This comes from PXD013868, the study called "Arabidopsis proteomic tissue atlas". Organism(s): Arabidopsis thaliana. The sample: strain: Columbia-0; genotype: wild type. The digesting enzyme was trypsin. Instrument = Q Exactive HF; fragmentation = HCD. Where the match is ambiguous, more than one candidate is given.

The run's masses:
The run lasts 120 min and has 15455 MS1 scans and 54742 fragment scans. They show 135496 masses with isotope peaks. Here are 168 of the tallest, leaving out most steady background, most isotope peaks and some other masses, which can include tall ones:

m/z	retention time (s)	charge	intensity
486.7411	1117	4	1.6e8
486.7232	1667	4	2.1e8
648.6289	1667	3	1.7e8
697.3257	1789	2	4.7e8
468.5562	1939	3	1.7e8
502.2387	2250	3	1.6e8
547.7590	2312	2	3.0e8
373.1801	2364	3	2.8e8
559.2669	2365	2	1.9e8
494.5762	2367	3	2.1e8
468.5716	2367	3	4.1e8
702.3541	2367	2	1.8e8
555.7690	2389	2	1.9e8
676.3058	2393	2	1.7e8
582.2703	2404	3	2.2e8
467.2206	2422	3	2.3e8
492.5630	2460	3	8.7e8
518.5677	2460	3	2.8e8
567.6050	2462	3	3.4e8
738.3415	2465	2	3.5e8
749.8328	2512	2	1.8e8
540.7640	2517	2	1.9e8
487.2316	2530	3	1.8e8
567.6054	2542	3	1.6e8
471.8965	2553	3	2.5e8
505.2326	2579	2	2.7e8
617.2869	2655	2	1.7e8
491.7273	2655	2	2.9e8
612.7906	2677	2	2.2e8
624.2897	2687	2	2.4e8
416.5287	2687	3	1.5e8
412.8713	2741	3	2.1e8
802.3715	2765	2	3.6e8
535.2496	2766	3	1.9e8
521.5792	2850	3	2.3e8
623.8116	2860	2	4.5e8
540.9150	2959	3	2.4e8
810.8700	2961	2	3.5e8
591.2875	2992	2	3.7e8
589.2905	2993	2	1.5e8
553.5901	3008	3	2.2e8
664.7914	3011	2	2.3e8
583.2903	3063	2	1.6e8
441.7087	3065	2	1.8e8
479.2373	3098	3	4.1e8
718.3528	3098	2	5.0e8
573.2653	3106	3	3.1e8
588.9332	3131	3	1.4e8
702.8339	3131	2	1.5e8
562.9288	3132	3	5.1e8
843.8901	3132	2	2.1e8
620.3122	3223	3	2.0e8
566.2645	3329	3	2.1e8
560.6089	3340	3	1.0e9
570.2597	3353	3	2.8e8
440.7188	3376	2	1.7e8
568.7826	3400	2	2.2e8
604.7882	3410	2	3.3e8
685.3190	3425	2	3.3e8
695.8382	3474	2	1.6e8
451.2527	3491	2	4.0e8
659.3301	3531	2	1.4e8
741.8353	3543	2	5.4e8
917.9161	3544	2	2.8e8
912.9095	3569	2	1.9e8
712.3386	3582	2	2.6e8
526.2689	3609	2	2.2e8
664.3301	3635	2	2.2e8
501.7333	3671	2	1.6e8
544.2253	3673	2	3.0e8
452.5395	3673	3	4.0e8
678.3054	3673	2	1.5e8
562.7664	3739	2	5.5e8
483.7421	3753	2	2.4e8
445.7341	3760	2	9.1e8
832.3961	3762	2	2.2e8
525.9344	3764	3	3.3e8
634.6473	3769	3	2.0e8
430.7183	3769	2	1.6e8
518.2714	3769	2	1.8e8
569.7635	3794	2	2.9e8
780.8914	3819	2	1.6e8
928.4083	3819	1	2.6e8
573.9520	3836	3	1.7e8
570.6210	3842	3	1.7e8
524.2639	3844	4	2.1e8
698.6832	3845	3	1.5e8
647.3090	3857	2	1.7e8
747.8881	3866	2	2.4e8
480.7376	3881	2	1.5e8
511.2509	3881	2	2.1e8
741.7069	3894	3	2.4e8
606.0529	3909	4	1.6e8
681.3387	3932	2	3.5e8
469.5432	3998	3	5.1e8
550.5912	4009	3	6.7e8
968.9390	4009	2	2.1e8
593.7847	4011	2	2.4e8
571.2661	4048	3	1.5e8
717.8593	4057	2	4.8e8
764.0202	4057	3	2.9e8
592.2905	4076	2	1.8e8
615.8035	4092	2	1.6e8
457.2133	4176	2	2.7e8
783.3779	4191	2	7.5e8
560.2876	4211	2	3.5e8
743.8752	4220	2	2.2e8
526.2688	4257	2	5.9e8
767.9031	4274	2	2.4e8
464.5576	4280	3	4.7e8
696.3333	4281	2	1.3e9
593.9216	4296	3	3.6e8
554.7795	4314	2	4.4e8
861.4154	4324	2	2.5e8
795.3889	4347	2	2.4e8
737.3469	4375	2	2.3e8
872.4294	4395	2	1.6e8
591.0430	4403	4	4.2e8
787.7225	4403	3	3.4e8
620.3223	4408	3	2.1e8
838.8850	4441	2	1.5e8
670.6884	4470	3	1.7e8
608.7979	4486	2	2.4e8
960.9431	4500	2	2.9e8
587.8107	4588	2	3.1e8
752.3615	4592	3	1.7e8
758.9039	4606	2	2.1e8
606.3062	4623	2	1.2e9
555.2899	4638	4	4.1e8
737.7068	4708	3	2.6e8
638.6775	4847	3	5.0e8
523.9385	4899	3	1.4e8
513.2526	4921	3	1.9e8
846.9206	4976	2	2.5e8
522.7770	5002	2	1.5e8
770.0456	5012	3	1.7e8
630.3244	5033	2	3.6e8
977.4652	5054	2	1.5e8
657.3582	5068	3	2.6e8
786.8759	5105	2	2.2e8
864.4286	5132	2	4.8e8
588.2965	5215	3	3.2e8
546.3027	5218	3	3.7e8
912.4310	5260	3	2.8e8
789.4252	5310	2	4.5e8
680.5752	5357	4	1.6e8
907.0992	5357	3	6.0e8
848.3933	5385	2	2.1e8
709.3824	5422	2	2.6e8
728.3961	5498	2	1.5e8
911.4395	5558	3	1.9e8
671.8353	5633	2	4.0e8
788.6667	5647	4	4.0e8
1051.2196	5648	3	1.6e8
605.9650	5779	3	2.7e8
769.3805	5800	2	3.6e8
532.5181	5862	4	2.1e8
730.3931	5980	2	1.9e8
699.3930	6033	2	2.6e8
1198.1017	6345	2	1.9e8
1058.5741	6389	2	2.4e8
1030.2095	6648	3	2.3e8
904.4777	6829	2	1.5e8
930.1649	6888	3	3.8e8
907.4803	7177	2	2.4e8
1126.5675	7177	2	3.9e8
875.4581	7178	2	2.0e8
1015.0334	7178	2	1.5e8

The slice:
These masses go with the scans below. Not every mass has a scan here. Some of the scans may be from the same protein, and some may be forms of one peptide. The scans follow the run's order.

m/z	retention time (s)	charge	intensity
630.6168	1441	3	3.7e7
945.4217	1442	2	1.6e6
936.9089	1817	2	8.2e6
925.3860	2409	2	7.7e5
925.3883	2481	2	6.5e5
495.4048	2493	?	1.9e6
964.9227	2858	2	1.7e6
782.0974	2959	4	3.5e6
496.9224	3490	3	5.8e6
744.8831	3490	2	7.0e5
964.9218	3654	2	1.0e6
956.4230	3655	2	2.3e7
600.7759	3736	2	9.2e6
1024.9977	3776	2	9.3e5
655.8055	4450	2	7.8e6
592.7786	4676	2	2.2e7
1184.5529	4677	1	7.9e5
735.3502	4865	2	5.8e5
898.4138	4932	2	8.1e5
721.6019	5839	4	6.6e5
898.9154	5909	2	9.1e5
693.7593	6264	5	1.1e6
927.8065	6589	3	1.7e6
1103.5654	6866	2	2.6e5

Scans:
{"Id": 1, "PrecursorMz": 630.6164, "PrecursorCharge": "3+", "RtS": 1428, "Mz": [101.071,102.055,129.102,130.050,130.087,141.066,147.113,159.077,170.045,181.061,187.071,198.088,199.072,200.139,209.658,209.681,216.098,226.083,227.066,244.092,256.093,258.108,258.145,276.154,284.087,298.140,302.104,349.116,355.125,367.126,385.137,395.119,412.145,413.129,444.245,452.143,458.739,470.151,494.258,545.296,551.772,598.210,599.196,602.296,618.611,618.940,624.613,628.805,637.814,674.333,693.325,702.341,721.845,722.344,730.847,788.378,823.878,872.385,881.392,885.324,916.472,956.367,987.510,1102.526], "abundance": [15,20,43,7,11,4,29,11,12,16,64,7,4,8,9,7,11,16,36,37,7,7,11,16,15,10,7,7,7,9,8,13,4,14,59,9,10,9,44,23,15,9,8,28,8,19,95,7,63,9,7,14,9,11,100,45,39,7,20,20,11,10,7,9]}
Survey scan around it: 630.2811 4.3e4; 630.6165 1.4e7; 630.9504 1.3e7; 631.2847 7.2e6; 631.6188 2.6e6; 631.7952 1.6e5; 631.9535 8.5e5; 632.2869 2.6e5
Peak identities: 147.113 = y(1), 276.154 = y(2), 444.245 = y(4), 545.296 = y(5), 674.333 = y(6), 788.378 = y(7), 916.472 = y(8), 458.739 = y(8)²⁺, 987.510 = y(9), 494.258 = y(9)²⁺, 551.772 = y(10)²⁺, 602.296 = y(11)²⁺, 637.814 = y(12)²⁺, 702.341 = y(13)²⁺, 730.847 = y(14)²⁺, 823.878 = y(16)²⁺, 881.392 = y(17)²⁺, 244.092 = b(2), 129.102 = y(1)-H2O, 130.087 = y(1)-NH3, 258.145 = y(2)-H2O, 628.805 = y(12)-H2O²⁺, 693.325 = y(13)-H2O²⁺, 721.845 = y(14)-H2O²⁺, 226.083 = b(2)-H2O, 227.066 = b(2)-NH3, 284.087 = b(3)-NH3, 412.145 = b(4)-H2O, 413.129 = b(4)-NH3, 470.151 = b(5)-NH3, 598.210 = b(6)-H2O, 599.196 = b(6)-NH3, 885.324 = b(9)-H2O, 956.367 = b(10)-H2O, 101.071 = a(1), 216.098 = a(2), 624.613 = p-H2O³⁺, 159.077 = int GE-CO, 187.071 = int GE, 200.139 = int AK, 258.108 = int GEA, 298.140 = int PAE, 102.055 = Imm-E, 722.344 = y(14)-H2O²⁺+i
Sequence: QDGEGEATDAKNETPAEK (prob. 0.99)

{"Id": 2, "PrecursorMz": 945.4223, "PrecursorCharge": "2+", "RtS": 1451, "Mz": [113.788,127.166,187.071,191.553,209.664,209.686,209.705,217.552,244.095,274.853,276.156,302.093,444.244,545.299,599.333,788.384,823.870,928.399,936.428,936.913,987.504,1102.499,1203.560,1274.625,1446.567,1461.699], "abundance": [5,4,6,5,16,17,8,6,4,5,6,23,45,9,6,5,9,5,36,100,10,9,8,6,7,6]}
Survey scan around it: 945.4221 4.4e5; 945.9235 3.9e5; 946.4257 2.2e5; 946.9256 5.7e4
Same neutral mass as scan 1, at another charge and at about the same time. The peaks in common include scan 1's b(2), y(2), y(4), y(5), y(7), y(9) and y(16)²⁺.
Peak identities: 276.156 = y(2), 444.244 = y(4), 545.299 = y(5), 788.384 = y(7), 987.504 = y(9), 1274.625 = y(12), 823.870 = y(16)²⁺, 244.095 = b(2), 936.428 = p-H2O²⁺, 936.913 = p-NH3²⁺, 187.071 = int GE
Sequence: QDGEGEATDAKNETPAEK (prob. 0.90)

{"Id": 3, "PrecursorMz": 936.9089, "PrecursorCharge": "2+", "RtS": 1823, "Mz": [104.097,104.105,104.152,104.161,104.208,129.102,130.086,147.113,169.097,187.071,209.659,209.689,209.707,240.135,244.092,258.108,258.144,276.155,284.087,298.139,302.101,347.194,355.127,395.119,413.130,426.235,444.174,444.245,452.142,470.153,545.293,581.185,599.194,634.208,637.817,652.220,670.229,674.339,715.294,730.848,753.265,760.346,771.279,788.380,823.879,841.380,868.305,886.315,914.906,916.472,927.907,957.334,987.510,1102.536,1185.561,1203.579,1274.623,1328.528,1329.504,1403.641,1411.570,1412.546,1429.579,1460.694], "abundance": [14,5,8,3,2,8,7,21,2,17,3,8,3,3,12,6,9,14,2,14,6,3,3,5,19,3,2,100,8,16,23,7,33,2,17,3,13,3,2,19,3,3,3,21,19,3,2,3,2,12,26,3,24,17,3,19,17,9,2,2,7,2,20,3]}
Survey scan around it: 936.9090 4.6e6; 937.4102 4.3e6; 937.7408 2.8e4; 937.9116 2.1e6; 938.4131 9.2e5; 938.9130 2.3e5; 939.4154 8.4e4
Relative to scan 1, this peptide measures about 17.02 Da lighter. Recurring here: scan 1's y(5), y(6), y(7), y(8), y(9), y(12)²⁺, y(14)²⁺ and y(16)²⁺.
Peak identities: 147.113 = y(1), 276.155 = y(2), 347.194 = y(3), 444.245 = y(4), 545.293 = y(5), 674.339 = y(6), 788.380 = y(7), 916.472 = y(8), 987.510 = y(9), 1102.536 = y(10), 1203.579 = y(11), 1274.623 = y(12), 637.817 = y(12)²⁺, 1460.694 = y(14), 730.848 = y(14)²⁺, 823.879 = y(16)²⁺, 284.087 = b(3), 413.130 = b(4), 470.153 = b(5), 599.194 = b(6), 670.229 = b(7), 771.279 = b(8), 886.315 = b(9), 957.334 = b(10), 1328.528 = b(13), 1429.579 = b(14), 715.294 = b(14)²⁺, 129.102 = y(1)-H2O, 130.086 = y(1)-NH3, 258.144 = y(2)-H2O, 426.235 = y(4)-H2O, 1185.561 = y(11)-H2O, 395.119 = b(4)-H2O, 452.142 = b(5)-H2O, 581.185 = b(6)-H2O, 652.220 = b(7)-H2O, 753.265 = b(8)-H2O, 868.305 = b(9)-H2O, 1411.570 = b(14)-H2O, 1412.546 = b(14)-NH3, 927.907 = p-H2O²⁺, 169.097 = int PA, 187.071 = int GE, 244.092 = int NE, 258.108 = int GEA, 298.139 = int PAE, 302.101 = int DGE
Sequence: [-17.0265]-QDGEGEATDAKNETPAEK (prob. 0.99)

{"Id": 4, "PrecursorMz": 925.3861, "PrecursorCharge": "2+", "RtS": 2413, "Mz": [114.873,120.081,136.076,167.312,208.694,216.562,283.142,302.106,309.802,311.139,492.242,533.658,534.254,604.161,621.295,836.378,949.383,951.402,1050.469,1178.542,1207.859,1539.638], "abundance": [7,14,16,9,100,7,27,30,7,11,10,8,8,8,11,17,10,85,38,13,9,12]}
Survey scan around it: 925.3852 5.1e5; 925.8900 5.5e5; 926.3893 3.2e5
Peak identities: 492.242 = y(4), 836.378 = y(8), 951.402 = y(9), 1050.469 = y(10), 1178.542 = y(11), 1539.638 = y(14), 311.139 = b(2), 283.142 = a(2), 120.081 = Imm-F, 136.076 = Imm-Y
Sequence: FYSNC[+57.0215]QVN[+0.9840]GSAEETSR (prob. 0.90)

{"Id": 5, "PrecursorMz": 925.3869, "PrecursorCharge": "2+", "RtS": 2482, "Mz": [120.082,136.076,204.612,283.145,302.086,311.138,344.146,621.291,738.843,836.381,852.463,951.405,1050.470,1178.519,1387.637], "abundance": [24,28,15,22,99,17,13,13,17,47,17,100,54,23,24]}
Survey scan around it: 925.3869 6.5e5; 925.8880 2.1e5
Same precursor as scan 4. Recurring here: that scan's b(2), y(8), y(9), y(10) and y(11).
Peak identities: 621.291 = y(5), 836.381 = y(8), 951.405 = y(9), 1050.470 = y(10), 1178.519 = y(11), 311.138 = b(2), 283.145 = a(2), 120.082 = Imm-F, 136.076 = Imm-Y
Sequence: FYSNC[+57.0215]QVN[+0.9840]GSAEETSR (prob. 0.90)

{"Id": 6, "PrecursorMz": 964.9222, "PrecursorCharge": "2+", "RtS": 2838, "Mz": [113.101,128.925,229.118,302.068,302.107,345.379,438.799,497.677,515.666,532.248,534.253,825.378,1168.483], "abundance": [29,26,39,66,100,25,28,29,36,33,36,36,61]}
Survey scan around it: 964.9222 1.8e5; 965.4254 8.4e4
Peak identities: 534.253 = y(5), 825.378 = y(8), 1168.483 = y(11), 229.118 = b(2), 532.248 = b(5)
Sequence: EVVGM[+15.9949]EVDNNGFSSENGK picked at isotope +1 (prob. 0.90)

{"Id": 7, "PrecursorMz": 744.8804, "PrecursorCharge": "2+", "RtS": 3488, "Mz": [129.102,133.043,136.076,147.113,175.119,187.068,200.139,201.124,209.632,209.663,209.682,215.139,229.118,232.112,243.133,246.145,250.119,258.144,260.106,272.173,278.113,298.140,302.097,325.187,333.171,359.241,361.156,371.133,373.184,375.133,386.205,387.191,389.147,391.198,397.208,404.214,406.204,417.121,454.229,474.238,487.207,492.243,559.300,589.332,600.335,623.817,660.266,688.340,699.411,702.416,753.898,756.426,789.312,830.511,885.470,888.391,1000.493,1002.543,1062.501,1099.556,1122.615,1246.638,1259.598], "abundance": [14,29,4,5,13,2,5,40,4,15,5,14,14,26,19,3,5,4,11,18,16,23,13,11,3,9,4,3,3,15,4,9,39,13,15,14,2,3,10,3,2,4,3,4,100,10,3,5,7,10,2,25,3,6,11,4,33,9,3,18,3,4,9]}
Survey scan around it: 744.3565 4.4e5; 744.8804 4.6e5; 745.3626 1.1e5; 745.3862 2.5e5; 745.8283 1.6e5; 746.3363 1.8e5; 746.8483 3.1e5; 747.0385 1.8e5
Peak identities: 175.119 = y(1), 359.241 = y(3), 589.332 = y(5), 702.416 = y(6), 830.511 = y(7), 1002.543 = y(9), 559.300 = y(10)²⁺, 1246.638 = y(11), 623.817 = y(11)²⁺, 688.340 = y(12)²⁺, 243.133 = b(2), 487.207 = b(4), 1099.556 = y(10)-H2O, 492.243 = b(9)-H2O²⁺, 215.139 = a(2)
Sequence: LEEDGDKLTEALR (prob. 0.99)
Likely interfering peptide: DIC[+57.0215]VDEGVPVQEK, charge 2, m/z 744.36; its peaks: 147.113 = y(1), 229.118 = b(2), 389.147 = b(3), 404.214 = y(3), 600.335 = y(5), 756.426 = y(7), 789.312 = b(7), 885.470 = y(8), 1000.493 = y(9), 1259.598 = y(11)

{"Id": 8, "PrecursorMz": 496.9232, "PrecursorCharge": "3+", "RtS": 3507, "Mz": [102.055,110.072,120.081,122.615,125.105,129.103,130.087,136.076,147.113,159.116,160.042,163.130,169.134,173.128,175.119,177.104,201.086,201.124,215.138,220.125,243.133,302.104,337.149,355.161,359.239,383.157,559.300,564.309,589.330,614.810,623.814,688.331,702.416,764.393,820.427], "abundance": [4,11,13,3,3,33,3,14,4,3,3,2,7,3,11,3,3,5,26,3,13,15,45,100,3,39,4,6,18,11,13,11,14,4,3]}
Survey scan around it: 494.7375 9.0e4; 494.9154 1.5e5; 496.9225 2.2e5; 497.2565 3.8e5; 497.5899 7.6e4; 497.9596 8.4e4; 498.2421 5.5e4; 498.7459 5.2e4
The same neutral mass as scan 7, at another charge and at about the same time. Recurring here: that scan's b(2), y(1), y(3), y(5), y(6), y(10)²⁺, y(11)²⁺ and y(12)²⁺.
Peak identities: 175.119 = y(1), 359.239 = y(3), 589.330 = y(5), 702.416 = y(6), 559.300 = y(10)²⁺, 623.814 = y(11)²⁺, 688.331 = y(12)²⁺, 243.133 = b(2), 614.810 = y(11)-H2O²⁺, 215.138 = a(2), 102.055 = Imm-E
Sequence: LEEDGDKLTEALR (prob. 0.99)

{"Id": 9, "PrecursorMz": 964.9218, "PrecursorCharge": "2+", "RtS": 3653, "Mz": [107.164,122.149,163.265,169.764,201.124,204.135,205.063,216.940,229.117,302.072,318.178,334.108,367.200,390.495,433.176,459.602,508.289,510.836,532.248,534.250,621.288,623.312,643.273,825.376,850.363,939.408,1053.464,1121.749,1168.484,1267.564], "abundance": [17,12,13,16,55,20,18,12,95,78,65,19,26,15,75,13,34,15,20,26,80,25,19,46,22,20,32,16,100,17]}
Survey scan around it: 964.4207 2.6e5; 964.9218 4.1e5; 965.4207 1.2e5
Peak identities: 204.135 = y(2), 318.178 = y(3), 534.250 = y(5), 621.288 = y(6), 825.376 = y(8), 939.408 = y(9), 1053.464 = y(10), 1168.484 = y(11), 1267.564 = y(12), 850.363 = y(16)²⁺, 229.117 = b(2), 532.248 = b(5), 367.200 = b(4)-H2O, 643.273 = b(6)-H2O, 201.124 = a(2), 205.063 = int GM[+15.9949], 334.108 = int GM[+15.9949]E, 433.176 = int VGM[+15.9949]E
Sequence: EVVGM[+15.9949]EVDNNGFSSENGK picked at isotope +1 (prob. 0.99)

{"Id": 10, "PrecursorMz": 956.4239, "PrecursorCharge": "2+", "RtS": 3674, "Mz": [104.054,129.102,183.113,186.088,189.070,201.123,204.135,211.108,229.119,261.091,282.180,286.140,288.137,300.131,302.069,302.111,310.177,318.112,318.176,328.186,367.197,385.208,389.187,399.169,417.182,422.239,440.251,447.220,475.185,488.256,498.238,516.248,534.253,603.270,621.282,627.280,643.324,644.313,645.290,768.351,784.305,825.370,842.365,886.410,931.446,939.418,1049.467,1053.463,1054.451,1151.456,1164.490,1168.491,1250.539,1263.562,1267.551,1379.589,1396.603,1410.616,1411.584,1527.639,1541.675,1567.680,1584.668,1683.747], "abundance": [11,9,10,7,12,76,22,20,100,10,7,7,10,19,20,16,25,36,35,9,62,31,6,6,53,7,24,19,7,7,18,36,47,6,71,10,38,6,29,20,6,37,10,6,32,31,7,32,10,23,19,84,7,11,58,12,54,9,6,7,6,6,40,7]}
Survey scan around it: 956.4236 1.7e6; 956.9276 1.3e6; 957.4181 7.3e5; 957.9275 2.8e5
Peak identities: 204.135 = y(2), 318.176 = y(3), 447.220 = y(4), 534.253 = y(5), 621.282 = y(6), 768.351 = y(7), 825.370 = y(8), 939.418 = y(9), 1053.463 = y(10), 1168.491 = y(11), 1267.551 = y(12), 1396.603 = y(13), 1527.639 = y(14), 1584.668 = y(15), 1683.747 = y(16), 842.365 = y(16)²⁺, 229.119 = b(2), 328.186 = b(3), 385.208 = b(4), 516.248 = b(5), 645.290 = b(6), 129.102 = y(1)-H2O, 603.270 = y(6)-H2O, 1151.456 = y(11)-NH3, 1250.539 = y(12)-NH3, 1379.589 = y(13)-NH3, 211.108 = b(2)-H2O, 310.177 = b(3)-H2O, 367.197 = b(4)-H2O, 498.238 = b(5)-H2O, 627.280 = b(6)-H2O, 201.123 = a(2), 488.256 = a(5), 189.070 = int GM, 261.091 = int ME, 288.137 = int VGM, 318.112 = int GME, 417.182 = int VGME, 475.185 = int MEVD, 104.054 = Imm-M
Sequence: EVVGMEVDNNGFSSENGK (prob. 0.99)

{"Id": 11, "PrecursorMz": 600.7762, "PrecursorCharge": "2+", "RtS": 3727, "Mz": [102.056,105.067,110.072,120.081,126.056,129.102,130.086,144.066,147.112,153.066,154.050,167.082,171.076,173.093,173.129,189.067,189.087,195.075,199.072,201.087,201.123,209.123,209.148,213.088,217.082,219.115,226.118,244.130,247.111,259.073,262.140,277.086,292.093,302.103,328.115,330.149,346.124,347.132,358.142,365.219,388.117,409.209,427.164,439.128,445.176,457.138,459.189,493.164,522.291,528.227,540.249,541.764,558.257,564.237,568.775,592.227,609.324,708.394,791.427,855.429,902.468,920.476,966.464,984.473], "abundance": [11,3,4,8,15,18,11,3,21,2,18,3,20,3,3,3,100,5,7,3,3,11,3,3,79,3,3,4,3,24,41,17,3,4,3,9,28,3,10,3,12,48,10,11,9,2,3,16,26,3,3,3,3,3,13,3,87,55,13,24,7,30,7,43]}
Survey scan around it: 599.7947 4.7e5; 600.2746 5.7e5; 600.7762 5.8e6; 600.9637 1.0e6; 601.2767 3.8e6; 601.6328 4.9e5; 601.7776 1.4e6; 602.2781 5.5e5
Peak identities: 147.112 = y(1), 262.140 = y(2), 409.209 = y(3), 522.291 = y(4), 609.324 = y(5), 708.394 = y(6), 855.429 = y(7), 984.473 = y(8), 217.082 = b(2), 346.124 = b(3), 493.164 = b(4), 592.227 = b(5), 129.102 = y(1)-H2O, 130.086 = y(1)-NH3, 244.130 = y(2)-H2O, 791.427 = y(7)-CH4SO, 920.476 = y(8)-CH4SO, 966.464 = y(8)-H2O, 199.072 = b(2)-H2O, 328.115 = b(3)-H2O, 528.227 = b(5)-CH4SO, 189.087 = a(2), 564.237 = a(5), 568.775 = p-CH4SO²⁺, 173.129 = int SL-CO, 201.123 = int SL, 219.115 = int M[+15.9949]V-CO, 247.111 = int M[+15.9949]V, 259.073 = int EM[+15.9949]-H2O, 277.086 = int EM[+15.9949], 102.056 = Imm-E, 120.081 = Imm-F
Sequence: SEEM[+15.9949]VSLFDK (prob. 0.99)

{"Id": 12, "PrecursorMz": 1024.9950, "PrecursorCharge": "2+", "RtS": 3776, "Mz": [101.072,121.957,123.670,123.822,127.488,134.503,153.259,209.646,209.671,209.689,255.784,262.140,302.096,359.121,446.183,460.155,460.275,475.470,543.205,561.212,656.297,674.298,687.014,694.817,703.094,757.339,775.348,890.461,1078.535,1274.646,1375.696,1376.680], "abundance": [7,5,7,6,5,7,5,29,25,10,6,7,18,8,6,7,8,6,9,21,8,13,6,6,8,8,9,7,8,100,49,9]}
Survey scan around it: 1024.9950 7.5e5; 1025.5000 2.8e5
Peak identities: 262.140 = y(2), 460.275 = y(4), 1078.535 = y(10), 1274.646 = y(12), 1375.696 = y(13), 446.183 = b(4), 561.212 = b(5), 674.298 = b(6), 775.348 = b(7), 543.205 = b(5)-H2O, 656.297 = b(6)-H2O, 757.339 = b(7)-H2O, 359.121 = int QDD, 101.072 = Imm-Q
Sequence: TTQDDITPVTEESTAVVDK (prob. 0.90)

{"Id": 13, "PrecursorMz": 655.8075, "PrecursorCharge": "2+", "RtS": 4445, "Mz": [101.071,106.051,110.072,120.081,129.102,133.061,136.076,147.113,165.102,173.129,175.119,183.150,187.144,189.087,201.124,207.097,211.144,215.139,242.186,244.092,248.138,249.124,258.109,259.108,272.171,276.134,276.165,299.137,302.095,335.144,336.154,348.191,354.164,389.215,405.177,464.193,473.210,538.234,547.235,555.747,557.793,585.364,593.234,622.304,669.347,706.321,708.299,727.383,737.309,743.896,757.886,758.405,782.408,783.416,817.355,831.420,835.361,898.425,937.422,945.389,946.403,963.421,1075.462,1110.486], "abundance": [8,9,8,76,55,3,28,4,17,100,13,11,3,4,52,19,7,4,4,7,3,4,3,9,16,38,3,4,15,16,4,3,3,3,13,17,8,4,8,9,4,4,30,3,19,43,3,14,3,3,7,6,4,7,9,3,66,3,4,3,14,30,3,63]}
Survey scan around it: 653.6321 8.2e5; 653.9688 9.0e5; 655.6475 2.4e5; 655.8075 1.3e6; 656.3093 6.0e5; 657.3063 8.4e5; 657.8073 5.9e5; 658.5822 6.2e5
Peak identities: 175.119 = y(1), 464.193 = y(3), 593.234 = y(4), 706.321 = y(5), 835.361 = y(6), 963.421 = y(7), 1110.486 = y(8), 555.747 = y(8)²⁺, 201.124 = b(2), 348.191 = b(3), 817.355 = y(6)-H2O, 473.210 = y(7)-H2O²⁺, 547.235 = y(8)-NH3²⁺, 173.129 = a(2), 248.138 = int FQ-CO, 258.109 = int QE, 276.134 = int FQ, 405.177 = int FQE, 101.071 = Imm-Q, 120.081 = Imm-F
Sequence: TVFQELEEC[+57.0215]R (prob. 0.99)

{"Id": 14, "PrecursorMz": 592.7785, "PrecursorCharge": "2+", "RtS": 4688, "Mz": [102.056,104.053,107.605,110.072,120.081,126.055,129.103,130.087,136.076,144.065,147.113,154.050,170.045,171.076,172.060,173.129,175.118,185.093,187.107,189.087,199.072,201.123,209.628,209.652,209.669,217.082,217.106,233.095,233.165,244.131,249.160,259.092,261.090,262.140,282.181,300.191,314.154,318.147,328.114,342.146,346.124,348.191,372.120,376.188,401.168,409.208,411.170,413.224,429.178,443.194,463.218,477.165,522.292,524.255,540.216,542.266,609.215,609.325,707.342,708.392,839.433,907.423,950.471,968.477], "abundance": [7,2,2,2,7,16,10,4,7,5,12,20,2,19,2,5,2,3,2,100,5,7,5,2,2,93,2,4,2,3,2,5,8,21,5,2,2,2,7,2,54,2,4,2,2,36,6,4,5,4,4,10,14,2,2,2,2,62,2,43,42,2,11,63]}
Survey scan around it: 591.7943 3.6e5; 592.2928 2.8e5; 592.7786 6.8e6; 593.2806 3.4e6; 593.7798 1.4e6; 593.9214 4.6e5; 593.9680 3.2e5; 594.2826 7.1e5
Against scan 11, the neutral mass is about 16.00 Da lighter. The peaks in common include scan 11's b(2), b(3), y(1), y(2), y(3), y(4), y(5) and y(6). Shifted by that mass: scan 11's b(4) to 477.165, y(7) to 839.433, y(8) to 968.477.
Peak identities: 147.113 = y(1), 262.140 = y(2), 409.208 = y(3), 522.292 = y(4), 609.325 = y(5), 708.392 = y(6), 839.433 = y(7), 968.477 = y(8), 217.082 = b(2), 346.124 = b(3), 477.165 = b(4), 129.103 = y(1)-H2O, 130.087 = y(1)-NH3, 244.131 = y(2)-H2O, 950.471 = y(8)-H2O, 199.072 = b(2)-H2O, 328.114 = b(3)-H2O, 189.087 = a(2), 173.129 = int SL-CO, 187.107 = int VS, 201.123 = int SL, 233.095 = int EM-CO, 259.092 = int EE, 261.090 = int EM, 282.181 = int VSL-H2O, 300.191 = int VSL, 318.147 = int MVS, 348.191 = int SLF, 376.188 = int LFD, 463.218 = int SLFD, 102.056 = Imm-E, 104.053 = Imm-M, 120.081 = Imm-F
Sequence: SEEMVSLFDK (prob. 0.99)

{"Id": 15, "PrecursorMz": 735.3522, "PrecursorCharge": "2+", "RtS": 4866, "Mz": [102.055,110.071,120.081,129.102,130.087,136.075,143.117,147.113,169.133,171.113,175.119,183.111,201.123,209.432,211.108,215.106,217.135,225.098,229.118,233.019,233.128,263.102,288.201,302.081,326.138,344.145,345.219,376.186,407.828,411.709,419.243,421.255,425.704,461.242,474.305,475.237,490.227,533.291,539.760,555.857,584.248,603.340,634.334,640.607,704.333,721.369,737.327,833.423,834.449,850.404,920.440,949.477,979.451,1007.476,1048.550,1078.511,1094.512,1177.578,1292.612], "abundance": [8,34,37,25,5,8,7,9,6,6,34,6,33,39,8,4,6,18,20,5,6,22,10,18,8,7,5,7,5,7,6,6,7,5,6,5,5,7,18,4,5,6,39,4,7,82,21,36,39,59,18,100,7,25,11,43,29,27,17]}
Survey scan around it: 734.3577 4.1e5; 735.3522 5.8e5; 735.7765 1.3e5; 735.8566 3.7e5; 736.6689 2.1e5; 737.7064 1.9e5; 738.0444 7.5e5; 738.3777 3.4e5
Peak identities: 175.119 = y(1), 421.255 = y(3), 920.440 = y(8), 1007.476 = y(9), 1094.512 = y(10), 263.102 = b(2), 376.186 = b(3), 102.055 = Imm-E, 120.081 = Imm-F
Sequence: FDLSSSPEAN[+0.9840]FVR (prob. 0.95)

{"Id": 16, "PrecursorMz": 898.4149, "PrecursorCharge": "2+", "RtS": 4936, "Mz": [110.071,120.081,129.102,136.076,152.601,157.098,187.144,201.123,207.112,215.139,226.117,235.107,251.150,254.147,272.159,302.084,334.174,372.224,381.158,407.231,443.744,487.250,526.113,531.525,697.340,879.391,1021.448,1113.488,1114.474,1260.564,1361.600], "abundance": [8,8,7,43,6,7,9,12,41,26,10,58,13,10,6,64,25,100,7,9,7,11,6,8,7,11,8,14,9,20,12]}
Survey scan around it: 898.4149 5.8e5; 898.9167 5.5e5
Peak identities: 879.391 = y(7), 1113.488 = y(9), 1260.564 = y(10), 1361.600 = y(11), 215.139 = b(2), 272.159 = b(3), 129.102 = y(1)-H2O, 254.147 = b(3)-H2O, 187.144 = a(2), 120.081 = Imm-F, 136.076 = Imm-Y
Sequence: ITGYTFSFDQM[+15.9949]LNDK (prob. 0.90)

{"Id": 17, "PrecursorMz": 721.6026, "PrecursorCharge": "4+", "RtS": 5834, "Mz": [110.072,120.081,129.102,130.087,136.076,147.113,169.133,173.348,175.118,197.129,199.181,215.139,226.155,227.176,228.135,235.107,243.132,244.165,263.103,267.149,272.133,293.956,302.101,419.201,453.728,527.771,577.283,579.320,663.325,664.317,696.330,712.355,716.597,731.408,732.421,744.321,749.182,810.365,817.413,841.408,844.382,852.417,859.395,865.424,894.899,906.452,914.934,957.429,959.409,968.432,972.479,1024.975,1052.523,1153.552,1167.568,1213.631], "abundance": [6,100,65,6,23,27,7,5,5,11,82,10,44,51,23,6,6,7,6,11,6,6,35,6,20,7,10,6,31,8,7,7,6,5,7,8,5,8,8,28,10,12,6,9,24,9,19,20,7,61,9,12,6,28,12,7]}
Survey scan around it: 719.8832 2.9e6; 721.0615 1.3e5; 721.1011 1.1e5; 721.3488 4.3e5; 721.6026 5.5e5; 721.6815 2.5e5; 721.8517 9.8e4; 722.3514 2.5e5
Peak identities: 147.113 = y(1), 696.330 = y(6), 810.365 = y(7), 957.429 = y(8), 1153.552 = y(10), 577.283 = y(10)²⁺, 841.408 = y(15)²⁺, 914.934 = y(16)²⁺, 272.133 = b(2), 419.201 = b(3), 663.325 = b(5), 906.452 = b(7), 453.728 = b(7)²⁺, 129.102 = y(1)-H2O, 130.087 = y(1)-NH3, 716.597 = p-H2O⁴⁺, 120.081 = Imm-F
Sequence: DRFPFKDFFSDTPKPVFNGESFEK picked at isotope +2 (prob. 0.90)

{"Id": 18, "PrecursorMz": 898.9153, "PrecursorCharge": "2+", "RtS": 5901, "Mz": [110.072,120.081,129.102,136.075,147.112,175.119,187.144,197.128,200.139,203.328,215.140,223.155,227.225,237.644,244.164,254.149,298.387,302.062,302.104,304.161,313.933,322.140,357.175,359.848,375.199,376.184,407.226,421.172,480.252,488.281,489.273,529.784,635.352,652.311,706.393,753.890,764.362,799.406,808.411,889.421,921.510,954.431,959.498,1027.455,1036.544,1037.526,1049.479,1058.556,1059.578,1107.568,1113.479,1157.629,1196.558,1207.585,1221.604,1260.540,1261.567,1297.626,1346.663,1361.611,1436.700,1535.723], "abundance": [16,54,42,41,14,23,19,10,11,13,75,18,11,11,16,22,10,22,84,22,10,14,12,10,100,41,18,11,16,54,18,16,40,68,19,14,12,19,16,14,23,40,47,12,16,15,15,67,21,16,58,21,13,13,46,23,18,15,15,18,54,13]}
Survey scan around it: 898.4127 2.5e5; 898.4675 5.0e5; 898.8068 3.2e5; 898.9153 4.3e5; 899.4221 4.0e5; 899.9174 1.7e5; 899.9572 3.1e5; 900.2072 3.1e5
Peak identities: 147.112 = y(1), 376.184 = y(3), 489.273 = y(4), 764.362 = y(6), 1113.479 = y(9), 1260.540 = y(10), 1361.611 = y(11), 215.140 = b(2), 129.102 = y(1)-H2O, 1196.558 = y(10)-CH4SO, 197.128 = b(2)-H2O, 254.149 = b(3)-H2O, 187.144 = a(2), 244.164 = a(3), 889.421 = p-H2O²⁺, 322.140 = int TGY, 120.081 = Imm-F, 136.075 = Imm-Y
Sequence: ITGYTFSFDQM[+15.9949]LNDK picked at isotope +1 (prob. 0.99)

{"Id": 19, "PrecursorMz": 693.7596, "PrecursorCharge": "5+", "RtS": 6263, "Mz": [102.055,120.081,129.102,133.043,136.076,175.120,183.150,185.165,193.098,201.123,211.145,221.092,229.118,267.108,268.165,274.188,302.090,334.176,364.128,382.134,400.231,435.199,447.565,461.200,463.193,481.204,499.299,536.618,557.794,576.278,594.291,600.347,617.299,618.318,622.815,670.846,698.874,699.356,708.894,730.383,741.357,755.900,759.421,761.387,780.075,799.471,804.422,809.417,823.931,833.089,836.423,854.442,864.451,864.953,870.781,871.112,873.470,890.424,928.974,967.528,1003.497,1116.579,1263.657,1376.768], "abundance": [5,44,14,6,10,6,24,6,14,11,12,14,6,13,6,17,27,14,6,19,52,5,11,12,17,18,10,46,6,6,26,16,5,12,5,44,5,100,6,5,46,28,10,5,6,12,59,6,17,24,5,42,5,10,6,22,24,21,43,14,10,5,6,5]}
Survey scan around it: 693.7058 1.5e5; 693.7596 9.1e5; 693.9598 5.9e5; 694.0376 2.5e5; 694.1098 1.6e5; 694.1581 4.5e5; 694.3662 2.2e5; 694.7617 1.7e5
Peak identities: 175.120 = y(1), 400.231 = y(3), 499.299 = y(4), 600.347 = y(5), 799.471 = y(7), 557.794 = y(10)²⁺, 670.846 = y(12)²⁺, 447.565 = y(12)³⁺, 699.356 = y(13)²⁺, 755.900 = y(14)²⁺, 804.422 = y(15)²⁺, 536.618 = y(15)³⁺, 833.089 = y(22)³⁺, 870.781 = y(23)³⁺, 267.108 = b(2), 382.134 = b(3), 481.204 = b(4), 594.291 = b(5), 741.357 = b(6), 854.442 = b(7), 967.528 = b(8), 698.874 = b(11)²⁺, 864.451 = b(14)²⁺, 928.974 = b(15)²⁺, 364.128 = b(3)-H2O, 463.193 = b(4)-H2O, 576.278 = b(5)-H2O, 836.423 = b(7)-H2O, 102.055 = a(1), 183.150 = int PL-CO, 201.123 = int TV, 211.145 = int PL, 268.165 = int PLG, 461.200 = int PSFE, 120.081 = Imm-F, 133.043 = Imm-C(cam), 864.953 = b(14)²⁺+i, 871.112 = y(23)³⁺+i
Sequence: EHDVLFLLC[+57.0215]IRPSFEPLGPEEADKATVPQR picked at isotope +1 (prob. 0.99)

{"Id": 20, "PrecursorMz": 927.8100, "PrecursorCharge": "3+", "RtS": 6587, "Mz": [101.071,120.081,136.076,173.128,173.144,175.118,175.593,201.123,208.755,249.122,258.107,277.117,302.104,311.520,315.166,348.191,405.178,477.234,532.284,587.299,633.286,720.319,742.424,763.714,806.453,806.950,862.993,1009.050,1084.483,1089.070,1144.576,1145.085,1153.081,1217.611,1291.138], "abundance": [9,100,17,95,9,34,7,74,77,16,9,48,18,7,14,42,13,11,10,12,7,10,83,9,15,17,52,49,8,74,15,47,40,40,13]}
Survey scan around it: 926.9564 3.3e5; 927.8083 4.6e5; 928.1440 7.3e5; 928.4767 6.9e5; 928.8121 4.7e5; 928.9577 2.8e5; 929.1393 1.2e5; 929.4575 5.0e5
Peak identities: 175.118 = y(1), 742.424 = y(12)²⁺, 806.453 = y(13)²⁺, 862.993 = y(14)²⁺, 1009.050 = y(16)²⁺, 1089.070 = y(17)²⁺, 1153.081 = y(18)²⁺, 1217.611 = y(19)²⁺, 1291.138 = y(20)²⁺, 201.123 = b(2), 348.191 = b(3), 477.234 = b(4), 1144.576 = y(18)-NH3²⁺, 173.128 = a(2), 249.122 = int TF, 258.107 = int EQ, 277.117 = int FE, 405.178 = int FEQ, 101.071 = Imm-Q, 120.081 = Imm-F, 136.076 = Imm-Y, 806.950 = y(13)²⁺+i
Sequence: SLFEQC[+57.0215]YELQPTFQLLLQRPDR (prob. 0.90)

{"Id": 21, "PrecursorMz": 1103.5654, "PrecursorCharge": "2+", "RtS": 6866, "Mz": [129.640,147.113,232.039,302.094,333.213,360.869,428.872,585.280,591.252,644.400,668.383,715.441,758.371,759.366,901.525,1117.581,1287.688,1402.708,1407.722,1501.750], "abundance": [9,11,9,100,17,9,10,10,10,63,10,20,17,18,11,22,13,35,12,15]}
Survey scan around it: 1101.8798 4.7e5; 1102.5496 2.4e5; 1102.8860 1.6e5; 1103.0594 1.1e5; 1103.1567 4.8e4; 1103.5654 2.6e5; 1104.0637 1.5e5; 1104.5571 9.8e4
Peak identities: 147.113 = y(1), 333.213 = y(3), 644.400 = y(6), 715.441 = y(7), 901.525 = y(8), 1117.581 = y(10), 1287.688 = y(12), 1402.708 = y(13), 591.252 = b(5)
Sequence: SIENM[+15.9949]LVDGIDTWAPTLSVK picked at isotope +1 (prob. 0.90)

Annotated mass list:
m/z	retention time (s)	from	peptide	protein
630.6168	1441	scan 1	QDGEGEATDAKNETPAEK	RGGB
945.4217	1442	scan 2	QDGEGEATDAKNETPAEK	RGGB
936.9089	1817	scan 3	[-17.0265]-QDGEGEATDAKNETPAEK	RGGB
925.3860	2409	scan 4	FYSNC[+57.0215]QVN[+0.9840]GSAEETSR	At1g66530
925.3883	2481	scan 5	FYSNC[+57.0215]QVN[+0.9840]GSAEETSR	At1g66530
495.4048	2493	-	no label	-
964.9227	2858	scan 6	EVVGM[+15.9949]EVDNNGFSSENGK picked at isotope +1	EMB2765 (A0A178VV92)
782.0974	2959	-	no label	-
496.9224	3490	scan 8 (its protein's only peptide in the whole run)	LEEDGDKLTEALR	peroxidase (A0A7G2FAV7) (rests on one peptide)
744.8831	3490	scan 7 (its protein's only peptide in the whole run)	LEEDGDKLTEALR	peroxidase (A0A7G2FAV7) (rests on one peptide)
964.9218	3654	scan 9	EVVGM[+15.9949]EVDNNGFSSENGK picked at isotope +1	EMB2765 (A0A178VV92)
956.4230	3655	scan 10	EVVGMEVDNNGFSSENGK	EMB2765 (A0A178VV92)
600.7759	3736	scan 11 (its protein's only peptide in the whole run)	SEEM[+15.9949]VSLFDK	At3g13160 (rests on one peptide)
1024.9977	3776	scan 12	TTQDDITPVTEESTAVVDK	RGGB
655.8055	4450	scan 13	TVFQELEEC[+57.0215]R	EMB2765 (A0A178VV92)
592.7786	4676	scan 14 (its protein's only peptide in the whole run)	SEEMVSLFDK	At3g13160 (rests on one peptide)
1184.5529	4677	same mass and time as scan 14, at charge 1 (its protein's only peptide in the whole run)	SEEMVSLFDK	At3g13160 (rests on one peptide)
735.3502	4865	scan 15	FDLSSSPEAN[+0.9840]FVR	EMB2765 (A0A178VV92)
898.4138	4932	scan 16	ITGYTFSFDQM[+15.9949]LNDK	At1g66530
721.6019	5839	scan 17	DRFPFKDFFSDTPKPVFNGESFEK picked at isotope +2	EMB2765 (A0A178VV92)
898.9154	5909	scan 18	ITGYTFSFDQM[+15.9949]LNDK picked at isotope +1	At1g66530
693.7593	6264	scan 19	EHDVLFLLC[+57.0215]IRPSFEPLGPEEADKATVPQR picked at isotope +1	EMB2765 (A0A178VV92)
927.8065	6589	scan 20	SLFEQC[+57.0215]YELQPTFQLLLQRPDR	EMB2765 (A0A178VV92)
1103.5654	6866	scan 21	SIENM[+15.9949]LVDGIDTWAPTLSVK picked at isotope +1	At1g66530

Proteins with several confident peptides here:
- Scans 1, 2, 3 and 12: 2 peptides of RGG repeats nuclear RNA binding protein B (RGGB, O23593). These scans cover residues 164-182 and 189-206 of its 360 residues.
- Scans 4, 5, 16, 18 and 21: 3 peptides of Arginine--tRNA ligase, cytoplasmic (At1g66530, Q9C713). These scans cover residues 110-129, 454-468 and 549-564 of its 590 residues.
- Scans 6, 9, 10, 13, 15, 17, 19 and 20: 6 peptides of EMB2765 (AXX17_At2g35650, A0A178VV92). These scans cover residues 250-262, 604-633, 1027-1050, 1064-1073, 1369-1390 and 1487-1504 of its 1509 residues.